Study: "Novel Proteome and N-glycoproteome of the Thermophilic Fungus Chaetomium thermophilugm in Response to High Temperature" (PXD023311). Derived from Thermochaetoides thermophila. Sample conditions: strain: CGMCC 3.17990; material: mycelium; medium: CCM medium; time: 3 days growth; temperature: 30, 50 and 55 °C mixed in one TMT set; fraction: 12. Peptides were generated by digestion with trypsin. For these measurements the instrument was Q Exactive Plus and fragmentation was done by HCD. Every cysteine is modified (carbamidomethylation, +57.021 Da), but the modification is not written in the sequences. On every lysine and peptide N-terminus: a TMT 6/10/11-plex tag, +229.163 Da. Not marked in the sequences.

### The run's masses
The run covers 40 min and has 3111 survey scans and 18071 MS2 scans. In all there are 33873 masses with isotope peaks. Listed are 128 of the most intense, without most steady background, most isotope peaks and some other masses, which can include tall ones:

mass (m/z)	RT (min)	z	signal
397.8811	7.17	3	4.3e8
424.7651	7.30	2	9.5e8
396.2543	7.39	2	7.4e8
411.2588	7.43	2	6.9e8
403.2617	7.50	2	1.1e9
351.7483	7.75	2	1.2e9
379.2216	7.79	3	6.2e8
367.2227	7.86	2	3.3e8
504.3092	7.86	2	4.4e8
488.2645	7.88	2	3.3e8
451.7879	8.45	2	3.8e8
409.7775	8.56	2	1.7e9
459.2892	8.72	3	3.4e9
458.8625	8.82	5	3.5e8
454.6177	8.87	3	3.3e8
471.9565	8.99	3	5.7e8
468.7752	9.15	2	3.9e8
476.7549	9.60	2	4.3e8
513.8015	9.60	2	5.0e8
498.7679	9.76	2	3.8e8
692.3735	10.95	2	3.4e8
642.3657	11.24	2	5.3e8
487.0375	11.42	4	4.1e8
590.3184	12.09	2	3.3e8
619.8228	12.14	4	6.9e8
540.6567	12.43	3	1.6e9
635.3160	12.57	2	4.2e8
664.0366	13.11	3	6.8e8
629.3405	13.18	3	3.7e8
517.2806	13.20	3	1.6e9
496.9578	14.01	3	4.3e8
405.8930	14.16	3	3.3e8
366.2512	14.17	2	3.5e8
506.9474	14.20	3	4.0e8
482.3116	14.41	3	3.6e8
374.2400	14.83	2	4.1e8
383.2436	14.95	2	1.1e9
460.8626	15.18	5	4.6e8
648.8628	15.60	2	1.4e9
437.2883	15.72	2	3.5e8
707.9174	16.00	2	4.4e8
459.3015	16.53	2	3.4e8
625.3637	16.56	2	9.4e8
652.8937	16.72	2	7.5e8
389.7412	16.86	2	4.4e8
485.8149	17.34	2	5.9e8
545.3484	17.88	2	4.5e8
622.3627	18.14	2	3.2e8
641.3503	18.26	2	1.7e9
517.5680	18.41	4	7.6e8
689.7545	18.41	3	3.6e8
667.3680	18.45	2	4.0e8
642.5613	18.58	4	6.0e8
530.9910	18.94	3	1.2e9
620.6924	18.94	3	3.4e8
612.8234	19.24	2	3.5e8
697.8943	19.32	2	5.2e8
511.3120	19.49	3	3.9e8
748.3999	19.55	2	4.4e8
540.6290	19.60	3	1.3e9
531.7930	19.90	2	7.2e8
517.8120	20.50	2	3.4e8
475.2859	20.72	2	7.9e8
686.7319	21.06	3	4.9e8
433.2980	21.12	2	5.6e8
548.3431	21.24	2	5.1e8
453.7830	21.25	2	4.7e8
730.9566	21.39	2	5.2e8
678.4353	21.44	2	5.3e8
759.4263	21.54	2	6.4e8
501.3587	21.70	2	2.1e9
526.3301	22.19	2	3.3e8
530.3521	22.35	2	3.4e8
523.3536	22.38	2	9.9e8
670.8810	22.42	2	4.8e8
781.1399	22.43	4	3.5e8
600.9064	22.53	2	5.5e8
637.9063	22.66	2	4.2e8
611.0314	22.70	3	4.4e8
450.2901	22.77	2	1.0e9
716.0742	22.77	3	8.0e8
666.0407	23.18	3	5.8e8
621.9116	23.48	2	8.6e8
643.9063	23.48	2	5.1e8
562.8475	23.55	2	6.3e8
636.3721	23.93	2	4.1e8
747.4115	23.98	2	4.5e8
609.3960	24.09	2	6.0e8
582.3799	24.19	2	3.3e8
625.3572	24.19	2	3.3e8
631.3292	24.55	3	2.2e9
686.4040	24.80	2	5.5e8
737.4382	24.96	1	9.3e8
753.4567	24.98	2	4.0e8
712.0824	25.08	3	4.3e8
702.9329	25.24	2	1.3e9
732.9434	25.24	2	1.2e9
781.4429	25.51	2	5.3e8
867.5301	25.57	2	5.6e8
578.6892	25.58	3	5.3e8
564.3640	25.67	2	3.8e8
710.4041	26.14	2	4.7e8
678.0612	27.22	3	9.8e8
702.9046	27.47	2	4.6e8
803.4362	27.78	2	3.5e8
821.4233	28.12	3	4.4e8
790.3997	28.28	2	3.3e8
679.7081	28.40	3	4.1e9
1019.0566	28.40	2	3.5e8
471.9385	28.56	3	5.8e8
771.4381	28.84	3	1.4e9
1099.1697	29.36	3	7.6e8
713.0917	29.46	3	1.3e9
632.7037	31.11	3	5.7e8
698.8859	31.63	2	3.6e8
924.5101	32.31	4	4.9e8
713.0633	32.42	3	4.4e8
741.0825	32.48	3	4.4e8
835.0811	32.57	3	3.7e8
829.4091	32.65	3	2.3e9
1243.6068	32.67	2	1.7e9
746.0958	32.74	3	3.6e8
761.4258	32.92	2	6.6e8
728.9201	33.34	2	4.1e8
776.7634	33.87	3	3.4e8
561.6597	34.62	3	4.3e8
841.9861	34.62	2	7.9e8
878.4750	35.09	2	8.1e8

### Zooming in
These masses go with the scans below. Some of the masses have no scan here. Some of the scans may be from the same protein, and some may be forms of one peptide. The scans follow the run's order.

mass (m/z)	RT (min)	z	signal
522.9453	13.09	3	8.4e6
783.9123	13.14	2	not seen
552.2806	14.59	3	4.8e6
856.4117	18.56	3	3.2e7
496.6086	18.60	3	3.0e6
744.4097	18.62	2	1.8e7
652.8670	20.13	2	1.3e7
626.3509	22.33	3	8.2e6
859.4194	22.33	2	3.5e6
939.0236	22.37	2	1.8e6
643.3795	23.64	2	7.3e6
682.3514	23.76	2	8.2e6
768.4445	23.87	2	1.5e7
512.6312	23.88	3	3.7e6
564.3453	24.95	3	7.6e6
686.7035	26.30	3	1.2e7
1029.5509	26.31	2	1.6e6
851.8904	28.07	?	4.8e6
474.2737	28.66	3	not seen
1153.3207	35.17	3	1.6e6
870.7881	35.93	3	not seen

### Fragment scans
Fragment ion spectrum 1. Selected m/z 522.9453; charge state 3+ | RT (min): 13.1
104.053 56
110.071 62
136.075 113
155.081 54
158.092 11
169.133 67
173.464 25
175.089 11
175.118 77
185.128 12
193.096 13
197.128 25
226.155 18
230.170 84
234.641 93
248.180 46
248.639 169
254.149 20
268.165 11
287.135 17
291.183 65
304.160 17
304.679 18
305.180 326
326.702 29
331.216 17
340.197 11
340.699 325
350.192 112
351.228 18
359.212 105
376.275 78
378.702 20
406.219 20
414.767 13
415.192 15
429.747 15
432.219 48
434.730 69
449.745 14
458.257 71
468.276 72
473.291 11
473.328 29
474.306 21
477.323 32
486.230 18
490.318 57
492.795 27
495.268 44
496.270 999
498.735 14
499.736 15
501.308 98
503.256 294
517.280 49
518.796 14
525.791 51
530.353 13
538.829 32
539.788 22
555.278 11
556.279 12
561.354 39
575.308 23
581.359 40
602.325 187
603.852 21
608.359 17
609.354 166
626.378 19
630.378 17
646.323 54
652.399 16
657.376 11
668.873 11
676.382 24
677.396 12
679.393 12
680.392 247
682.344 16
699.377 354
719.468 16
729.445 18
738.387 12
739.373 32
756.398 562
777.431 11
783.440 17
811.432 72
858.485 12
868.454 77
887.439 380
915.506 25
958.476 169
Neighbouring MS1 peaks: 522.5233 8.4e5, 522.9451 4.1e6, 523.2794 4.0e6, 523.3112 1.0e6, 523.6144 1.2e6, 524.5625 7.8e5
Peak annotations: y1 +R (175.12) | y2 +E (304.16) | y3 +Q (432.22) | y4 +A (503.26) | y5 +V (602.33) | y6 +P (699.38) | y6^2 (350.19) | y7 +G (756.40) | y7^2 (378.70) | y8 +M (887.44) | y9 +A (958.48) | b1 +E (359.21) | b2 +H (496.27) | b2^2 (248.64) | b3 +L (609.35) | b3^2 (305.18) | b4 +A (680.39) | b4^2 (340.70) | b5 +M (811.43) | b5^2 (406.22) | b6 +G (868.45) | b6^2 (434.73) | y1-17 (158.09) | y2-17 (287.14) | y3-17 (415.19) | y4-17 (486.23) | y6-17 (682.34) | y7-18 (738.39) | y7-17 (739.37) | a1 (331.22) | a2 (468.28) | a3 (581.36) | a4 (652.40) | a5 (783.44) | int. GP (155.08) | int. PV-28 (169.13) | int. LA (185.13) | int. PV (197.13) | int. GPV (254.15) | int. PVA (268.17) | M immonium (104.05) | H immonium (110.07) | tag ion (230.17)
Likeliest peptide: EHLAMGPVAQER
Match confidence: very high, 99%
From: Calcium-transporting ATPase (CTHT_0042900, G0SAN4, Chaetomium thermophilum)

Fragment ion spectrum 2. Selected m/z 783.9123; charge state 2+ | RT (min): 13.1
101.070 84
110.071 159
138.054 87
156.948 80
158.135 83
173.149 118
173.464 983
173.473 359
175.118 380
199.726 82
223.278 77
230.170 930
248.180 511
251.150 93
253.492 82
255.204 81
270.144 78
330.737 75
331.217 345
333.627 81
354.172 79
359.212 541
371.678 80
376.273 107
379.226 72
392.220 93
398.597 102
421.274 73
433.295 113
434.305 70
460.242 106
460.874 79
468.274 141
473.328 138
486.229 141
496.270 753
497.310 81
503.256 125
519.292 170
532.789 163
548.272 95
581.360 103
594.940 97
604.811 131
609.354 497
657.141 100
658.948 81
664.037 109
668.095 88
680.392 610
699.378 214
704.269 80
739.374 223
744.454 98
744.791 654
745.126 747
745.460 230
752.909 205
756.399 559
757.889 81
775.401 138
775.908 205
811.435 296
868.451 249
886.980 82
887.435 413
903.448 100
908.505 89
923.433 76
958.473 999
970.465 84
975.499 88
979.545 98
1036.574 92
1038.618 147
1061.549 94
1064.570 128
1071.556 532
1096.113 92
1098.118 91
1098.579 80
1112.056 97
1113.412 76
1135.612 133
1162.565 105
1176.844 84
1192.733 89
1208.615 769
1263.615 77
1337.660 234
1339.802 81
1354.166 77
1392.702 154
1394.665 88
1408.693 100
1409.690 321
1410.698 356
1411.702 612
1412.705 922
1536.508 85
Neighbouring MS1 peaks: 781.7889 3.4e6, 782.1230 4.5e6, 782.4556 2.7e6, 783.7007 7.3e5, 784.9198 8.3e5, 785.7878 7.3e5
Same neutral mass as scan 1, at another charge and at about the same time. Recurring here: that scan's b5, b6, y1, y4, y6, y7, y8 and y9.
Peak annotations: y1 +R (175.12) | y4 +AQE (503.26) | y6 +PV (699.38) | y7 +G (756.40) | y8 +M (887.44) | y9 +A (958.47) | y10 +L (1071.56) | y11 +H (1208.62) | y11^2 (604.81) | b1 +E (359.21) | b2 +H (496.27) | b3 +L (609.35) | b4 +A (680.39) | b5 +M (811.44) | b6 +G (868.45) | b8 +PV (1064.57) | b8^2 (532.79) | b9 +A (1135.61) | b11 +QE (1392.70) | y4-17 (486.23) | y7-17 (739.37) | a1 (331.22) | a2 (468.27) | a3 (581.36) | a8 (1036.57) | precursor-17^2 (775.40) | int. HL (251.15) | Q immonium (101.07) | H immonium (110.07) | tag ion (230.17) | precursor-17^2 isotope (775.91)
Likeliest peptide: EHLAMGPVAQER
Match confidence: very high, 99%
From: Calcium-transporting ATPase (CTHT_0042900, G0SAN4, Chaetomium thermophilum)

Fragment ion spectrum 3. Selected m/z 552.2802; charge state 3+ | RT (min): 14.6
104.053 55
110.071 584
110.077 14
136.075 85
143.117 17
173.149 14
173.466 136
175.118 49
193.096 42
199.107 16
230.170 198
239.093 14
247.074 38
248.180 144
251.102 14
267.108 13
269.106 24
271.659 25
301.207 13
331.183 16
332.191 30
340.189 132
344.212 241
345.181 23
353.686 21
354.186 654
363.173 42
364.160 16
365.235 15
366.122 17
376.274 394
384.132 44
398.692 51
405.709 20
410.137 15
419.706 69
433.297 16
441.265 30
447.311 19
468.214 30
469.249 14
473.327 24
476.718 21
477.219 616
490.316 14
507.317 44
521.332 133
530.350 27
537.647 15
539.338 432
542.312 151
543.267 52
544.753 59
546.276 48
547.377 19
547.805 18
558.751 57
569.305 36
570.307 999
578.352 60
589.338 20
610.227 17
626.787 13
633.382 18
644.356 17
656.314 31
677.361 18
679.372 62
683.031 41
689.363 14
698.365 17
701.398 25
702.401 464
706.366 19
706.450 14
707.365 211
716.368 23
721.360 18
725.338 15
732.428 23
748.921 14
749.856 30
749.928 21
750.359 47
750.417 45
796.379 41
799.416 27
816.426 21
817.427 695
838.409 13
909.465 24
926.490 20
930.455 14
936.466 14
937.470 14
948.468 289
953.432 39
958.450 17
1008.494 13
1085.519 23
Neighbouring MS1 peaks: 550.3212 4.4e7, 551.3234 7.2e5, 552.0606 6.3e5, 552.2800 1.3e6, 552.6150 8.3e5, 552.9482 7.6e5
Peak annotations: y1 +K (376.27) | y2 +Y (539.34) | y3 +Y (702.40) | y4 +D (817.43) | y5 +M (948.47) | y6 +H (1085.52) | y6^2 (543.27) | y8^2 +PE (656.31) | b1 +N (344.21) | b2 +P (441.27) | b3 +E (570.31) | b4 +H (707.37) | b4^2 (354.19) | b5 +M (838.41) | b5^2 (419.71) | b6 +D (953.43) | b6^2 (477.22) | b7^2 +Y (558.75) | y4-18 (799.42) | y5-18 (930.46) | b4-18^2 (345.18) | b6-18^2 (468.21) | a3 (542.31) | a4 (679.37) | precursor-18^3 (546.28) | int. MD (247.07) | int. EH (267.11) | int. HM (269.11) | int. PEH (364.16) | int. HMD (384.13) | int. MDY (410.14) | int. PEHMD (610.23) | M immonium (104.05) | H immonium (110.07) | Y immonium (136.08) | tag ion (230.17)
Likeliest peptide: NPEHMDYYK
Match confidence: very high, 99%
From: N-terminal acetyltransferase-like protein (CTHT_0031530, G0S4M4, Chaetomium thermophilum)

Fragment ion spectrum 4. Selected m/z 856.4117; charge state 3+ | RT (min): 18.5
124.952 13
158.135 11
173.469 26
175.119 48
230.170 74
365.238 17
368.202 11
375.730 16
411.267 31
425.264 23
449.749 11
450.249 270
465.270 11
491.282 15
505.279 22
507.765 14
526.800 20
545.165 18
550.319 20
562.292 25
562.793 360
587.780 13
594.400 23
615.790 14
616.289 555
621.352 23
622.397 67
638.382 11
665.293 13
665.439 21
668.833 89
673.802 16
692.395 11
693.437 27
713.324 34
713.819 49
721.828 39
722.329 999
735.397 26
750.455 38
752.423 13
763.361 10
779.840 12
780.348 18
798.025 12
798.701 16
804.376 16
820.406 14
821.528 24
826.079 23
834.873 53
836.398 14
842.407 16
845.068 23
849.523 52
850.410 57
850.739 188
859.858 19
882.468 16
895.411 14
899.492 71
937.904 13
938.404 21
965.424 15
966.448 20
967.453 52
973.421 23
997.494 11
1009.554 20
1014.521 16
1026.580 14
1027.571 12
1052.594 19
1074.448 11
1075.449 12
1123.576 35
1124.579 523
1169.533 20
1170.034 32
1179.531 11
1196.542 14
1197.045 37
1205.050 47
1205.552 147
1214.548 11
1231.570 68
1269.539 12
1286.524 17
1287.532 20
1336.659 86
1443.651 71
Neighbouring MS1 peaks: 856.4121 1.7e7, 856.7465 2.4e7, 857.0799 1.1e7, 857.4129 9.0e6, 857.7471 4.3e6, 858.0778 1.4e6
Peak annotations: nothing assigned
Likeliest peptide: no confident match

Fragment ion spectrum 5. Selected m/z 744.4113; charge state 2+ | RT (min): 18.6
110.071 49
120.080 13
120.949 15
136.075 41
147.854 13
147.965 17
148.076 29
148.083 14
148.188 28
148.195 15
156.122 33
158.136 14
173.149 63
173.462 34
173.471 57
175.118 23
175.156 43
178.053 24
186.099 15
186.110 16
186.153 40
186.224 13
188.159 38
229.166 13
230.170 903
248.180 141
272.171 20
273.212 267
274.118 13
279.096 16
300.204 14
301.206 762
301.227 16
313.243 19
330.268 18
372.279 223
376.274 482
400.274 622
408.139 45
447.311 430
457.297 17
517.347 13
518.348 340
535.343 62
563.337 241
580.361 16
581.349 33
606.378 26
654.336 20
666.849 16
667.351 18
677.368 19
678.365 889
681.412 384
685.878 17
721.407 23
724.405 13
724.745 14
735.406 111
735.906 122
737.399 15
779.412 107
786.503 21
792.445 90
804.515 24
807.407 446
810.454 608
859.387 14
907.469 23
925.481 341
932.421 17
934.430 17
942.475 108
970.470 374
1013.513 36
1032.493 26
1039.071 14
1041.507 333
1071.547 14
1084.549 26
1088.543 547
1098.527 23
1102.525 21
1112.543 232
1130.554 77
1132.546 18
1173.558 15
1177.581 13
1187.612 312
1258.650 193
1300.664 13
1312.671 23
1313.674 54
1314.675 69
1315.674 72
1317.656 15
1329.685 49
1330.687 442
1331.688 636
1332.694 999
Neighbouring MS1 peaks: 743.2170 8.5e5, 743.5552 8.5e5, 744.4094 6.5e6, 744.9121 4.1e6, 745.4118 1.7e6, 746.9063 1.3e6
Peak annotations: y1 +K (376.27) | y2 +A (447.31) | y3 +A (518.35) | y4 +Y (681.41) | y5 +E (810.45) | y6 +D (925.48) | y7 +Y (1088.54) | y8 +V (1187.61) | b1 +A (301.21) | b2 +V (400.27) | b3 +Y (563.34) | b4 +D (678.37) | b5 +E (807.41) | b6 +Y (970.47) | b7 +A (1041.51) | b8 +A (1112.54) | y5-18 (792.45) | y6-18 (907.47) | a1 (273.21) | a2 (372.28) | a3 (535.34) | a5 (779.41) | a6 (942.48) | a7 (1013.51) | a8 (1084.55) | precursor-18^2 (735.41) | int. YD (279.10) | int. YDE (408.14) | Y immonium (136.08) | tag ion (230.17) | precursor-18^2 isotope (735.91)
Likeliest peptide: AVYDEYAAK
Match confidence: very high, 99%
From: N-terminal acetyltransferase-like protein (CTHT_0031530, G0S4M4, Chaetomium thermophilum)

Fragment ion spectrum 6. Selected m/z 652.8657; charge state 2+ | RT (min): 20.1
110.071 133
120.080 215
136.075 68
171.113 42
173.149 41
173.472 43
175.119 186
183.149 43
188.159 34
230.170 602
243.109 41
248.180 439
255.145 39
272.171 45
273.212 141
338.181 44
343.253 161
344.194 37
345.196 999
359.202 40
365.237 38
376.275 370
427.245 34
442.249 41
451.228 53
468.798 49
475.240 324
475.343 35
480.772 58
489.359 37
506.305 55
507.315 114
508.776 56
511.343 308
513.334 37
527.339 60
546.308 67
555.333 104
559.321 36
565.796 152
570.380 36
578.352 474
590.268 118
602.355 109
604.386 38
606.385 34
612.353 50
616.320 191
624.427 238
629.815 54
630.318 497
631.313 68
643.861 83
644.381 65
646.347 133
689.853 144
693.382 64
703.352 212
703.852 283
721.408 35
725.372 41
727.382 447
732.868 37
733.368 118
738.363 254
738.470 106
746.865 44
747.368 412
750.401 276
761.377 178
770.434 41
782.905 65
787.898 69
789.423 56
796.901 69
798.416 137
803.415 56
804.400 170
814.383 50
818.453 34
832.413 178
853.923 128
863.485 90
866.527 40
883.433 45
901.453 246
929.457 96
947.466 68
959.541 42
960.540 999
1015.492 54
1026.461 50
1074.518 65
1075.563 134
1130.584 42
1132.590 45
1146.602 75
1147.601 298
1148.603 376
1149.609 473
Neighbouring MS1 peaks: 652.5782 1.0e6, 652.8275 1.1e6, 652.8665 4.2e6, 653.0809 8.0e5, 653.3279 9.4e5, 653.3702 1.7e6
Peak annotations: y1 +K (376.28) | y2 +M (507.32) | y3 +A (578.35) | y4 +D (693.38) | y5 +G (750.40) | y6 +L (863.49) | y7 +P (960.54) | y7^2 (480.77) | b1 +D (345.20) | b2 +P (442.25) | b3 +L (555.33) | b4 +G (612.35) | b5 +D (727.38) | b6 +A (798.42) | b7 +M (929.46) | y5-17 (733.37) | a3 (527.34) | precursor-18^2 (643.86) | tag ion (230.17)
Likeliest peptide: DPLGDAMK
Match confidence: very high, 99%
From: N-terminal acetyltransferase-like protein (CTHT_0031530, G0S4M4, Chaetomium thermophilum)

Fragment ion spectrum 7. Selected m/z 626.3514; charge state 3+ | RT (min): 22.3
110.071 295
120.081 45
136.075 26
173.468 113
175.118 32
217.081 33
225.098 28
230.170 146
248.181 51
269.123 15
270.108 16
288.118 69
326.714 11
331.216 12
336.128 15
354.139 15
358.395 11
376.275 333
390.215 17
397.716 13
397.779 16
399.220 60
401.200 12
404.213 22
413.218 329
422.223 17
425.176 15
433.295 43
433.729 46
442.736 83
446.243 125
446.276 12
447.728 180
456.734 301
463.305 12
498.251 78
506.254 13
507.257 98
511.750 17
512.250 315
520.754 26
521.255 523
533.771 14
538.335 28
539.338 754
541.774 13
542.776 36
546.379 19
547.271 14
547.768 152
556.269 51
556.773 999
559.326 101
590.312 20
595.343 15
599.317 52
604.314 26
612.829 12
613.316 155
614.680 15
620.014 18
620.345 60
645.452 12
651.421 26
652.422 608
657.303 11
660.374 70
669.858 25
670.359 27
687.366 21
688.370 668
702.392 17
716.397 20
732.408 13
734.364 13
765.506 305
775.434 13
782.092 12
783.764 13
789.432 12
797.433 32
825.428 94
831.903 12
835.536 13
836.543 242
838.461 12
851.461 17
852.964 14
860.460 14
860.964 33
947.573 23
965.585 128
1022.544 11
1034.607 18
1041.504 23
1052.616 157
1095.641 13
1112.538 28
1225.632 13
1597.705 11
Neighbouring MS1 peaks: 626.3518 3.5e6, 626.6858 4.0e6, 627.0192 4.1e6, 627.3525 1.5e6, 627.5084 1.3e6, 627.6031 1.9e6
Peak annotations: y1 +K (376.28) | y2 +Y (539.34) | y3 +L (652.42) | y3^2 (326.71) | y4 +L (765.51) | y5 +A (836.54) | y6 +E (965.59) | y7 +S (1052.62) | y8^2 +H (595.34) | y10^2 +LE (716.40) | b1 +T (331.22) | b2 +D (446.24) | b3 +L (559.33) | b4 +E (688.37) | b5 +H (825.43) | b5^2 (413.22) | b6^2 +S (456.73) | b7 +E (1041.50) | b7^2 (521.26) | b8 +A (1112.54) | b8^2 (556.77) | b9 +L (1225.63) | b9^2 (613.32) | b10^2 +L (669.86) | y6-18 (947.57) | y7-18 (1034.61) | b4-18 (670.36) | b5-18^2 (404.21) | b6-18^2 (447.73) | b7-18^2 (512.25) | b8-18^2 (547.77) | b9-18^2 (604.31) | a4 (660.37) | a5 (797.43) | precursor-18^3 (620.35) | int. SE (217.08) | int. HS (225.10) | int. SEA-18 (270.11) | int. SEA (288.12) | int. EHS-18 (336.13) | int. EHS (354.14) | int. SEAL (401.20) | int. HSEA (425.18) | H immonium (110.07) | Y immonium (136.08) | tag ion (230.17)
Likeliest peptide: TDLEHSEALLYK
Match confidence: very high, 99%
From: N-terminal acetyltransferase-like protein (CTHT_0031530, G0S4M4, Chaetomium thermophilum)

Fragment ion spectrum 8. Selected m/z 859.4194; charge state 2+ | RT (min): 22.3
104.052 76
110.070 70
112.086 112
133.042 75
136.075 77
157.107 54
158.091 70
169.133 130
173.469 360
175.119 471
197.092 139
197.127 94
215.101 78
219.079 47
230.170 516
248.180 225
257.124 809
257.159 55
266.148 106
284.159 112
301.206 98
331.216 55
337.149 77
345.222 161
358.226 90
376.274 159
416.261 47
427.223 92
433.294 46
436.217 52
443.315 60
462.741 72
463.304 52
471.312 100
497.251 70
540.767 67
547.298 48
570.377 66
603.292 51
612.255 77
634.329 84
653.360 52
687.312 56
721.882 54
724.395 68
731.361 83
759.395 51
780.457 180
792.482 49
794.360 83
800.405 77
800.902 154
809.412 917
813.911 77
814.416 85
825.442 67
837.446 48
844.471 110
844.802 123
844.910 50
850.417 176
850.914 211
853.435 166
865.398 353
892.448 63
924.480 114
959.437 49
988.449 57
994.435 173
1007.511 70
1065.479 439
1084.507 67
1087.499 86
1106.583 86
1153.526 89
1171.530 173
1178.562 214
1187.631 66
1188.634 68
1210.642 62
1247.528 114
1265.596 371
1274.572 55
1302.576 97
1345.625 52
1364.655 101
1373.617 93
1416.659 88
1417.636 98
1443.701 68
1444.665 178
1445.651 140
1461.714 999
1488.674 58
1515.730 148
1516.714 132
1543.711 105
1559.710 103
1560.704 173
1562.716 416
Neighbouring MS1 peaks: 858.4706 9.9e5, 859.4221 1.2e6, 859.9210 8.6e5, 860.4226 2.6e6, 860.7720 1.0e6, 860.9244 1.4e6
Peak annotations: nothing assigned
Likeliest peptide: no confident match

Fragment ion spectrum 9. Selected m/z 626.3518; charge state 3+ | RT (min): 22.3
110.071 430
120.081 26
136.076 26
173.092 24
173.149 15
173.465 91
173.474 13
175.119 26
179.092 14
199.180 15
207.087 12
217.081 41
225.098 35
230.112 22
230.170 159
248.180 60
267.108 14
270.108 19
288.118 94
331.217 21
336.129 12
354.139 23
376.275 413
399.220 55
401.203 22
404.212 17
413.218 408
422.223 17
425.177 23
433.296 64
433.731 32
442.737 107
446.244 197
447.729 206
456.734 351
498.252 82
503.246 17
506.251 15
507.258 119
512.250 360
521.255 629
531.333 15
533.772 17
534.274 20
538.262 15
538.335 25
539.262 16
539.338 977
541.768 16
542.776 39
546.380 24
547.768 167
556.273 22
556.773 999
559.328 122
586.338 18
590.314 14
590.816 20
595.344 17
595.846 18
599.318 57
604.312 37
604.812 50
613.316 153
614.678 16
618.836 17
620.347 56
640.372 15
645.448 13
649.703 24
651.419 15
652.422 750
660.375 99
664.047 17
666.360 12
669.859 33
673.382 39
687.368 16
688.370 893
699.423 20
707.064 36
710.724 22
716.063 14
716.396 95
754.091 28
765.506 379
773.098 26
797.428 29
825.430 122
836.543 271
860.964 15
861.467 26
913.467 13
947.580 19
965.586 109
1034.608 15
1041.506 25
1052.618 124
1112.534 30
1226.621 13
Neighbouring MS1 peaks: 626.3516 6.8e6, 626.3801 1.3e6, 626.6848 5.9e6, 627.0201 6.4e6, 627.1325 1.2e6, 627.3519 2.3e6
Same precursor as scan 7 and at about the same time. Shared peaks include scan 7's y1, y2, y3, y4, y5, y6, y7 and y8^2.
Peak annotations: y1 +K (376.28) | y2 +Y (539.34) | y3 +L (652.42) | y4 +L (765.51) | y5 +A (836.54) | y6 +E (965.59) | y7 +S (1052.62) | y8^2 +H (595.34) | b1 +T (331.22) | b2 +D (446.24) | b3 +L (559.33) | b4 +E (688.37) | b5 +H (825.43) | b5^2 (413.22) | b6^2 +S (456.73) | b7 +E (1041.51) | b7^2 (521.26) | b8 +A (1112.53) | b8^2 (556.77) | b9^2 +L (613.32) | b10^2 +L (669.86) | y6-18 (947.58) | y7-18 (1034.61) | y8-18^2 (586.34) | b5-18^2 (404.21) | b6-18^2 (447.73) | b7-18^2 (512.25) | b8-18^2 (547.77) | b9-18^2 (604.31) | a3 (531.33) | a4 (660.38) | precursor-18^3 (620.35) | int. HS-18 (207.09) | int. SE (217.08) | int. HS (225.10) | int. EH (267.11) | int. SEA-18 (270.11) | int. SEA (288.12) | int. EHS-18 (336.13) | int. EHS (354.14) | int. SEAL (401.20) | int. HSEA (425.18) | H immonium (110.07) | Y immonium (136.08) | tag ion (230.17) | y8^2 isotope (595.85) | b9-18^2 isotope (604.81)
Likeliest peptide: TDLEHSEALLYK
Match confidence: very high, 99%
From: N-terminal acetyltransferase-like protein (CTHT_0031530, G0S4M4, Chaetomium thermophilum)

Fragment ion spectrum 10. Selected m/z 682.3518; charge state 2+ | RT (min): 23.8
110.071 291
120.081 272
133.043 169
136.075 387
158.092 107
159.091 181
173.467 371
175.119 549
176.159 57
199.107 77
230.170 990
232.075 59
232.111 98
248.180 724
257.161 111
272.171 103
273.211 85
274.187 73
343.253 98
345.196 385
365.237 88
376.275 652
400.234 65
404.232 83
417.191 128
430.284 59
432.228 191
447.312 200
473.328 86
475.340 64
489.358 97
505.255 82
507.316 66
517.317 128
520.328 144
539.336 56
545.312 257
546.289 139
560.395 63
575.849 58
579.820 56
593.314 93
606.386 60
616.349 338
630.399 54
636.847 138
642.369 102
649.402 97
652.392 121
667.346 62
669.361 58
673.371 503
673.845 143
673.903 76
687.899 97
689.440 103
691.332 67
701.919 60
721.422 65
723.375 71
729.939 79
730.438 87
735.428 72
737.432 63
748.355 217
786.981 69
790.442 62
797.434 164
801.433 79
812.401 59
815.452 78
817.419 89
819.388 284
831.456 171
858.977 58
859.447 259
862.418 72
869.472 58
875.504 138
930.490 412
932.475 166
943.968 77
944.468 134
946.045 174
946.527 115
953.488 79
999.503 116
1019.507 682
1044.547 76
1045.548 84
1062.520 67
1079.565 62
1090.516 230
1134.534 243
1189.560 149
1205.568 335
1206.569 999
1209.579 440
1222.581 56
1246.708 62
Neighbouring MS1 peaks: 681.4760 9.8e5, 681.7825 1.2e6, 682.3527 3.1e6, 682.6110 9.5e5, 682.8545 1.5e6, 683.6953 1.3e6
Peak annotations: y1 +R (175.12) | y2 +V (274.19) | y4 +AC (505.26) | y5 +W (691.33) | y6 +G (748.36) | y7 +A (819.39) | y8 +L (932.48) | y9 +S (1019.51) | b1 +D (345.20) | b2 +S (432.23) | b3 +L (545.31) | b4 +A (616.35) | b5 +G (673.37) | b6 +W (859.45) | b7 +A (930.49) | b8 +C (1090.52) | y1-17 (158.09) | y2-17 (257.16) | y3-17 (417.19) | a2 (404.23) | a3 (517.32) | a6 (831.46) | a8 (1062.52) | C(cam) immonium (133.04) | W immonium (159.09) | tag ion (230.17)
Likeliest peptide: DSLAGWACVR
Match confidence: very high, 99%
From: Phosphoinositide phospholipase C (CTHT_0023720, G0S514, Chaetomium thermophilum)

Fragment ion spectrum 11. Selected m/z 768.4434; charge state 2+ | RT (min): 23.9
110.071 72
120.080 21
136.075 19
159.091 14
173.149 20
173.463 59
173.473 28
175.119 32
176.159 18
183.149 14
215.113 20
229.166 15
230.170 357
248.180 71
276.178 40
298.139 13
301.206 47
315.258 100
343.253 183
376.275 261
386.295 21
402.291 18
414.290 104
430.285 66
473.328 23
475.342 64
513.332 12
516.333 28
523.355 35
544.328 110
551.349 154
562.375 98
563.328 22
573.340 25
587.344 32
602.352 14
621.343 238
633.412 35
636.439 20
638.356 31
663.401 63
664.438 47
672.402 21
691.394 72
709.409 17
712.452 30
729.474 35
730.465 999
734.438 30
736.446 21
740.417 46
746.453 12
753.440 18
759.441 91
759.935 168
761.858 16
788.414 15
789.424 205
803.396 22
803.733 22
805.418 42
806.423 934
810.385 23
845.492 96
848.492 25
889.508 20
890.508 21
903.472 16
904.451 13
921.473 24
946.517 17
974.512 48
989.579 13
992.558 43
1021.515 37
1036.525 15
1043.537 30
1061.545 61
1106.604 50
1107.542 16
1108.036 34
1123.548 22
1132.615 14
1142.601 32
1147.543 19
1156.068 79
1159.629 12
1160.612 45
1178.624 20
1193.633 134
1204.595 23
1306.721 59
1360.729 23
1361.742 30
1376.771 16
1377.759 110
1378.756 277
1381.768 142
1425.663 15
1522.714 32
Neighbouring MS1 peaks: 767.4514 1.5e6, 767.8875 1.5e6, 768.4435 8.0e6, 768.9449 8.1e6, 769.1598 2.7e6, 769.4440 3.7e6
Peak annotations: y1 +K (376.28) | y2 +V (475.34) | y3 +S (562.38) | y4 +A (633.41) | y5 +P (730.47) | y6 +D (845.49) | y7 +F (992.56) | y8 +N (1106.60) | y9 +S (1193.63) | b1 +L (343.25) | b2 +S (430.29) | b3 +N (544.33) | b4 +F (691.39) | b5 +D (806.42) | b6 +P (903.47) | b7 +A (974.51) | b8 +S (1061.55) | b9 +V (1160.61) | y5-18 (712.45) | b5-18 (788.41) | b8-18 (1043.54) | b9-18 (1142.60) | a1 (315.26) | a2 (402.29) | a3 (516.33) | a4 (663.40) | a7 (946.52) | a9 (1132.62) | precursor-18^2 (759.44) | precursor-17^2 (759.94) | F immonium (120.08) | tag ion (230.17)
Likeliest peptide: LSNFDPASVK
Match confidence: very high, 99%
From: DUF952 domain-containing protein (CTHT_0052620, G0SDQ5, Chaetomium thermophilum)

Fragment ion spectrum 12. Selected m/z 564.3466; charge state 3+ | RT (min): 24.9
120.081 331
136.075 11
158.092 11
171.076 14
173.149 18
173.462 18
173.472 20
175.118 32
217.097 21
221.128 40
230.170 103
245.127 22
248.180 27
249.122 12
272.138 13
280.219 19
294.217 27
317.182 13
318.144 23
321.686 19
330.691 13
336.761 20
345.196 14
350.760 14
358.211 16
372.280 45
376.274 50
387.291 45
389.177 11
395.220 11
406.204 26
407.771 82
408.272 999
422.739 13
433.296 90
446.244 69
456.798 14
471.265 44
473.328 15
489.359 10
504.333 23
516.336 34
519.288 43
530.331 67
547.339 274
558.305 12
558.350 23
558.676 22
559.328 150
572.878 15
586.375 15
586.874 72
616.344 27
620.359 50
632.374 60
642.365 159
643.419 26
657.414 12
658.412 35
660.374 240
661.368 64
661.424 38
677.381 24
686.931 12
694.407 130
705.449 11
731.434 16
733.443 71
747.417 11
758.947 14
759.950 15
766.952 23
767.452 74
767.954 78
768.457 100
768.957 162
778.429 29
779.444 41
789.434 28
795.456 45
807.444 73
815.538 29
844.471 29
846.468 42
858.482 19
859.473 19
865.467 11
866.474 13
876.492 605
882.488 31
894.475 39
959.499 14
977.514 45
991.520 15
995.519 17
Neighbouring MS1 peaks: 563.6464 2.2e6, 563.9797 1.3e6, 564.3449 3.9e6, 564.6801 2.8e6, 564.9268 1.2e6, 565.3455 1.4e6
Peak annotations: y1 +R (175.12) | y4 +SGS (406.20) | y5 +L (519.29) | y6 +I (632.37) | y7 +F (779.44) | y8 +P (876.49) | y9 +D (991.52) | b1^2 +K (294.22) | b2^2 +L (350.76) | b3 +D (815.54) | b3^2 (408.27) | b4^2 +P (456.80) | b5^2 +F (530.33) | b6^2 +I (586.87) | b7^2 +L (643.42) | b8^2 +S (686.93) | y1-17 (158.09) | y4-17 (389.18) | y8-18 (858.48) | y8-17 (859.47) | int. PF (245.13) | int. PFI (358.21) | F immonium (120.08) | tag ion (230.17)
Likeliest peptide: KLDPFILSGSR
Match confidence: very high, 99%
From: Calcium-transporting ATPase (CTHT_0042900, G0SAN4, Chaetomium thermophilum)

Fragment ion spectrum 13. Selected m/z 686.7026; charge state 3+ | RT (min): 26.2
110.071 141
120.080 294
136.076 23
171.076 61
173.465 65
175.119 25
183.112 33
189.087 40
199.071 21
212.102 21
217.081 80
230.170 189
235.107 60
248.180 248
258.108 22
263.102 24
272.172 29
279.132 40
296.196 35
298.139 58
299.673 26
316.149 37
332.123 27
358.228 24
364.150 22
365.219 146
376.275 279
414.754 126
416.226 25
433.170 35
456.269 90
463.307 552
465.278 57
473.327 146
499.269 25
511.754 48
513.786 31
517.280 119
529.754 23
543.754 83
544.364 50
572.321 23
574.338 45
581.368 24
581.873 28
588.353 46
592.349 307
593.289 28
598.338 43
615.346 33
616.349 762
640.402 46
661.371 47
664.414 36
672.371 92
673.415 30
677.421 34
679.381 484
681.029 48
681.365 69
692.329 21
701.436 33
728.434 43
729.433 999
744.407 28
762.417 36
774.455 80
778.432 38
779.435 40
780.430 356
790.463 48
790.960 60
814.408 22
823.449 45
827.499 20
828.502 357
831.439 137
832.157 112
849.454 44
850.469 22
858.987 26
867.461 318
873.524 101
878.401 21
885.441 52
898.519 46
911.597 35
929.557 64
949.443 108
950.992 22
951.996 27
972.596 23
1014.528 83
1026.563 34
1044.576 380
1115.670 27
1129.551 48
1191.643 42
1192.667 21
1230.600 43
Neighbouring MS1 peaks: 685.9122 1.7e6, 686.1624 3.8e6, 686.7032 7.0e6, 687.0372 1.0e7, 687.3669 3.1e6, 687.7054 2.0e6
Peak annotations: y1 +K (376.28) | y2 +S (463.31) | y3 +E (592.35) | y4 +S (679.38) | y5 +T (780.43) | y6 +S (867.46) | y7 +F (1014.53) | y8 +D (1129.55) | y9 +T (1230.60) | b3 +DAT (517.28) | b4 +V (616.35) | b5 +I (729.43) | b6 +V (828.50) | b7 +T (929.56) | b8 +D (1044.58) | b9 +F (1191.64) | y3-18 (574.34) | y4-18 (661.37) | y5-18 (762.42) | y6-18 (849.45) | b3-18 (499.27) | b4-18 (598.34) | b8-18 (1026.56) | a4 (588.35) | a5 (701.44) | precursor-17^3 (681.03) | int. ST-18 (171.08) | int. ST (189.09) | int. TD-18 (199.07) | int. TD (217.08) | int. FS (235.11) | int. DF (263.10) | int. VTD-18 (298.14) | int. VTD (316.15) | int. TDF (364.15) | F immonium (120.08) | tag ion (230.17) | precursor-17^3 isotope (681.37)
Likeliest peptide: DATVIVTDFSTSESK
Match confidence: very high, 99%
From: Xaa-Pro aminopeptidase (CTHT_0040650, G0SA15, Chaetomium thermophilum)

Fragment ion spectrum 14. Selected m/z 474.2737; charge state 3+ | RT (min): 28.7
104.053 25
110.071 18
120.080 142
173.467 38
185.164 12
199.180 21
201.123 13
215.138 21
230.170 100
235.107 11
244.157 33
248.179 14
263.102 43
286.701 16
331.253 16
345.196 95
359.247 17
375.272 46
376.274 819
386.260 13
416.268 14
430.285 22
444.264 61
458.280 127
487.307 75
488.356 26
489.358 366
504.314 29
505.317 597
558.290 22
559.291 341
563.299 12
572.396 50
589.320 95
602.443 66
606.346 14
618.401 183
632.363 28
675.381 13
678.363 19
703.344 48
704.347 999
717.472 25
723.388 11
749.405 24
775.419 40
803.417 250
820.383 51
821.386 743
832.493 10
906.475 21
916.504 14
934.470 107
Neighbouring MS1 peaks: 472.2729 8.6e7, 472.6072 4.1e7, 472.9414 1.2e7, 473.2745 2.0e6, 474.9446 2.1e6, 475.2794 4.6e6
Peak annotations: y1 +K (376.27) | y2 +E (505.32) | y3 +I (618.40) | y4 +V (717.47) | y5 +D (832.49) | b1 +D (345.20) | b2 +L (458.28) | b3 +M (589.32) | b4 +D (704.35) | b5 +V (803.42) | b6 +I (916.50) | y1-17 (359.25) | y2-18 (487.31) | y2-18^2 (244.16) | a2 (430.29) | a5 (775.42) | M immonium (104.05) | tag ion (230.17)
Likeliest peptide: DLMDVIEK
Match confidence: very high, 99%
From: Probable 26S proteasome regulatory subunit p27 (CTHT_0053980, G0SBL2, Chaetomium thermophilum)

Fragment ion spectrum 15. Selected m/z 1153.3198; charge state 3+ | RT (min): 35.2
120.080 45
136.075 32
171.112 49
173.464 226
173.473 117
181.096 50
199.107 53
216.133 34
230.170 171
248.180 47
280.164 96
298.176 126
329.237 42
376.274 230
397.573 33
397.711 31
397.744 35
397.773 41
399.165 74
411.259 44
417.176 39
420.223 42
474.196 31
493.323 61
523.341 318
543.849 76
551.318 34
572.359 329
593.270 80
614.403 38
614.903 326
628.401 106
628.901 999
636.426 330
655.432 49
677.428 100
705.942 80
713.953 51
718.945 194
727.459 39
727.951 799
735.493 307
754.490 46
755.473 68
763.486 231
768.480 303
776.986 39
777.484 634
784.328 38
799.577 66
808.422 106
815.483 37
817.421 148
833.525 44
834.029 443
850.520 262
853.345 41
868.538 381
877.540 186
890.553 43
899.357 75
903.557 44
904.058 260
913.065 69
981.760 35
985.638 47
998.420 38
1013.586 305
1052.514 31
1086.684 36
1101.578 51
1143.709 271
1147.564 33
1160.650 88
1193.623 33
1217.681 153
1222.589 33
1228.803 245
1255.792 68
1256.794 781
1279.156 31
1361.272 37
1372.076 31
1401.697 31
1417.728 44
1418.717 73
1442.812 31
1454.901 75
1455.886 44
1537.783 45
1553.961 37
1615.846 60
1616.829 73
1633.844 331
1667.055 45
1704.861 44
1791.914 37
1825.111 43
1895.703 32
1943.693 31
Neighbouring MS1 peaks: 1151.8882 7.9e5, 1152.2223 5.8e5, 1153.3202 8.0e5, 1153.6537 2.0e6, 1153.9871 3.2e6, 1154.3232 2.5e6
Peak annotations: nothing assigned
Likeliest peptide: not identified

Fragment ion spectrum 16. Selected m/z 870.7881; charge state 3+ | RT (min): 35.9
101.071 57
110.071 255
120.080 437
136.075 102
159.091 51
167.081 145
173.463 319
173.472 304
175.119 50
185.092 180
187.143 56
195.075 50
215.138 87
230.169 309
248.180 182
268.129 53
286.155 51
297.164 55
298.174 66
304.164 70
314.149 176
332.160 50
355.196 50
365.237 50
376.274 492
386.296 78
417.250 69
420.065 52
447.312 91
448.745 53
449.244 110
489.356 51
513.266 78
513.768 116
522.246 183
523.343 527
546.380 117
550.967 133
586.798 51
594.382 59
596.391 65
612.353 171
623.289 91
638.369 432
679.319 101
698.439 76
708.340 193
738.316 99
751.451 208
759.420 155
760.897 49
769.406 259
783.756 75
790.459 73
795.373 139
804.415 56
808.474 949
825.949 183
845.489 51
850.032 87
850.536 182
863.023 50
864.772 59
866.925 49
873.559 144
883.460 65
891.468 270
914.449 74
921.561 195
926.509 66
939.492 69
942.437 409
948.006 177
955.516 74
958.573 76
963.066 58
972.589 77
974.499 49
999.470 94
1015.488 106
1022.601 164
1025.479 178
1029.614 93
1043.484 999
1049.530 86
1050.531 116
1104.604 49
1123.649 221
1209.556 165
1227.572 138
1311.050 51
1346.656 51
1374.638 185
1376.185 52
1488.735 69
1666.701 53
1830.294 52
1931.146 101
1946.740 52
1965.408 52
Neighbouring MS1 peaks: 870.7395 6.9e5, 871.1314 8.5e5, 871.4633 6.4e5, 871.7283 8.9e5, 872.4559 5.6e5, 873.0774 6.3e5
Peak annotations: y1 +K (376.27) | y2 +F (523.34) | y3 +D (638.37) | y4 +I (751.45) | y5 +G (808.47) | y6 +I (921.56) | y7 +T (1022.60) | y8 +T (1123.65) | b4 (708.34) | b5 +S (795.37) | b6 +F (942.44) | b7 +T (1043.48) | b9 +PS (1227.57) | b10 +F (1374.64) | y5-18 (790.46) | b7-18 (1025.48) | b9-18 (1209.56) | a6 (914.45) | a7 (1015.49) | int. PS-18 (167.08) | int. PS (185.09) | int. IT-28 (187.14) | int. IT (215.14) | int. PSF-18 (314.15) | int. PSF (332.16) | F immonium (120.08) | tag ion (230.17)
Likeliest peptide: FSEDSFTPSFITTIGIDFK
Match confidence: high, 90%
From: GTP-binding protein (CTHT_0032610, G0S584, Chaetomium thermophilum)

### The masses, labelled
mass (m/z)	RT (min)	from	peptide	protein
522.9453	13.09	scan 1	EHLAMGPVAQER	Calcium-transporting ATPase (G0SAN4)
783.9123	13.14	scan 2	EHLAMGPVAQER	Calcium-transporting ATPase (G0SAN4)
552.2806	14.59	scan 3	NPEHMDYYK	N-terminal acetyltransferase-like protein (G0S4M4)
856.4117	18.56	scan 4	unassigned	-
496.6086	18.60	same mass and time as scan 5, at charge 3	AVYDEYAAK	N-terminal acetyltransferase-like protein (G0S4M4)
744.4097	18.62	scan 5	AVYDEYAAK	N-terminal acetyltransferase-like protein (G0S4M4)
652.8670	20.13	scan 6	DPLGDAMK	N-terminal acetyltransferase-like protein (G0S4M4)
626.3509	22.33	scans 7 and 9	TDLEHSEALLYK	N-terminal acetyltransferase-like protein (G0S4M4)
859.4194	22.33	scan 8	unassigned	-
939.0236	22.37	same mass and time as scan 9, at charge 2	TDLEHSEALLYK	N-terminal acetyltransferase-like protein (G0S4M4)
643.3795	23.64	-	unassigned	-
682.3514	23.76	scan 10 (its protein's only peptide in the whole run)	DSLAGWACVR	Phosphoinositide phospholipase C (G0S514) (rests on one peptide)
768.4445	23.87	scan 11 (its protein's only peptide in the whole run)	LSNFDPASVK	DUF952 domain-containing protein (G0SDQ5) (rests on one peptide)
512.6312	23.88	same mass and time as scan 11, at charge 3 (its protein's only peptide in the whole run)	LSNFDPASVK	DUF952 domain-containing protein (G0SDQ5) (rests on one peptide)
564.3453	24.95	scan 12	KLDPFILSGSR	Calcium-transporting ATPase (G0SAN4)
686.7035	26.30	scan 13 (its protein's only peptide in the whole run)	DATVIVTDFSTSESK	Xaa-Pro aminopeptidase (G0SA15) (rests on one peptide)
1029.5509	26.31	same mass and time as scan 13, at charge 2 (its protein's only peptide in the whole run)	DATVIVTDFSTSESK	Xaa-Pro aminopeptidase (G0SA15) (rests on one peptide)
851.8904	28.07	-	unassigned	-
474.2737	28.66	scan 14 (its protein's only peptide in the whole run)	DLMDVIEK	Probable 26S proteasome regulatory subunit p27 (G0SBL2) (rests on one peptide)
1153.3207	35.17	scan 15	unassigned	-
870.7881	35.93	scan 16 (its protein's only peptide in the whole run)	FSEDSFTPSFITTIGIDFK	GTP-binding protein (G0S584) (rests on one peptide)

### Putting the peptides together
- Scans 1, 2 and 12: 2 peptides of Calcium-transporting ATPase (CTHT_0042900, G0SAN4, Chaetomium thermophilum). These scans cover residues 428-438 and 675-686 of its 1431 residues.
- Scans 3, 5, 6, 7 and 9: 4 peptides of N-terminal acetyltransferase-like protein (CTHT_0031530, G0S4M4, Chaetomium thermophilum). These scans cover residues 182-193, 251-259, 277-285 and 652-659 of its 744 residues.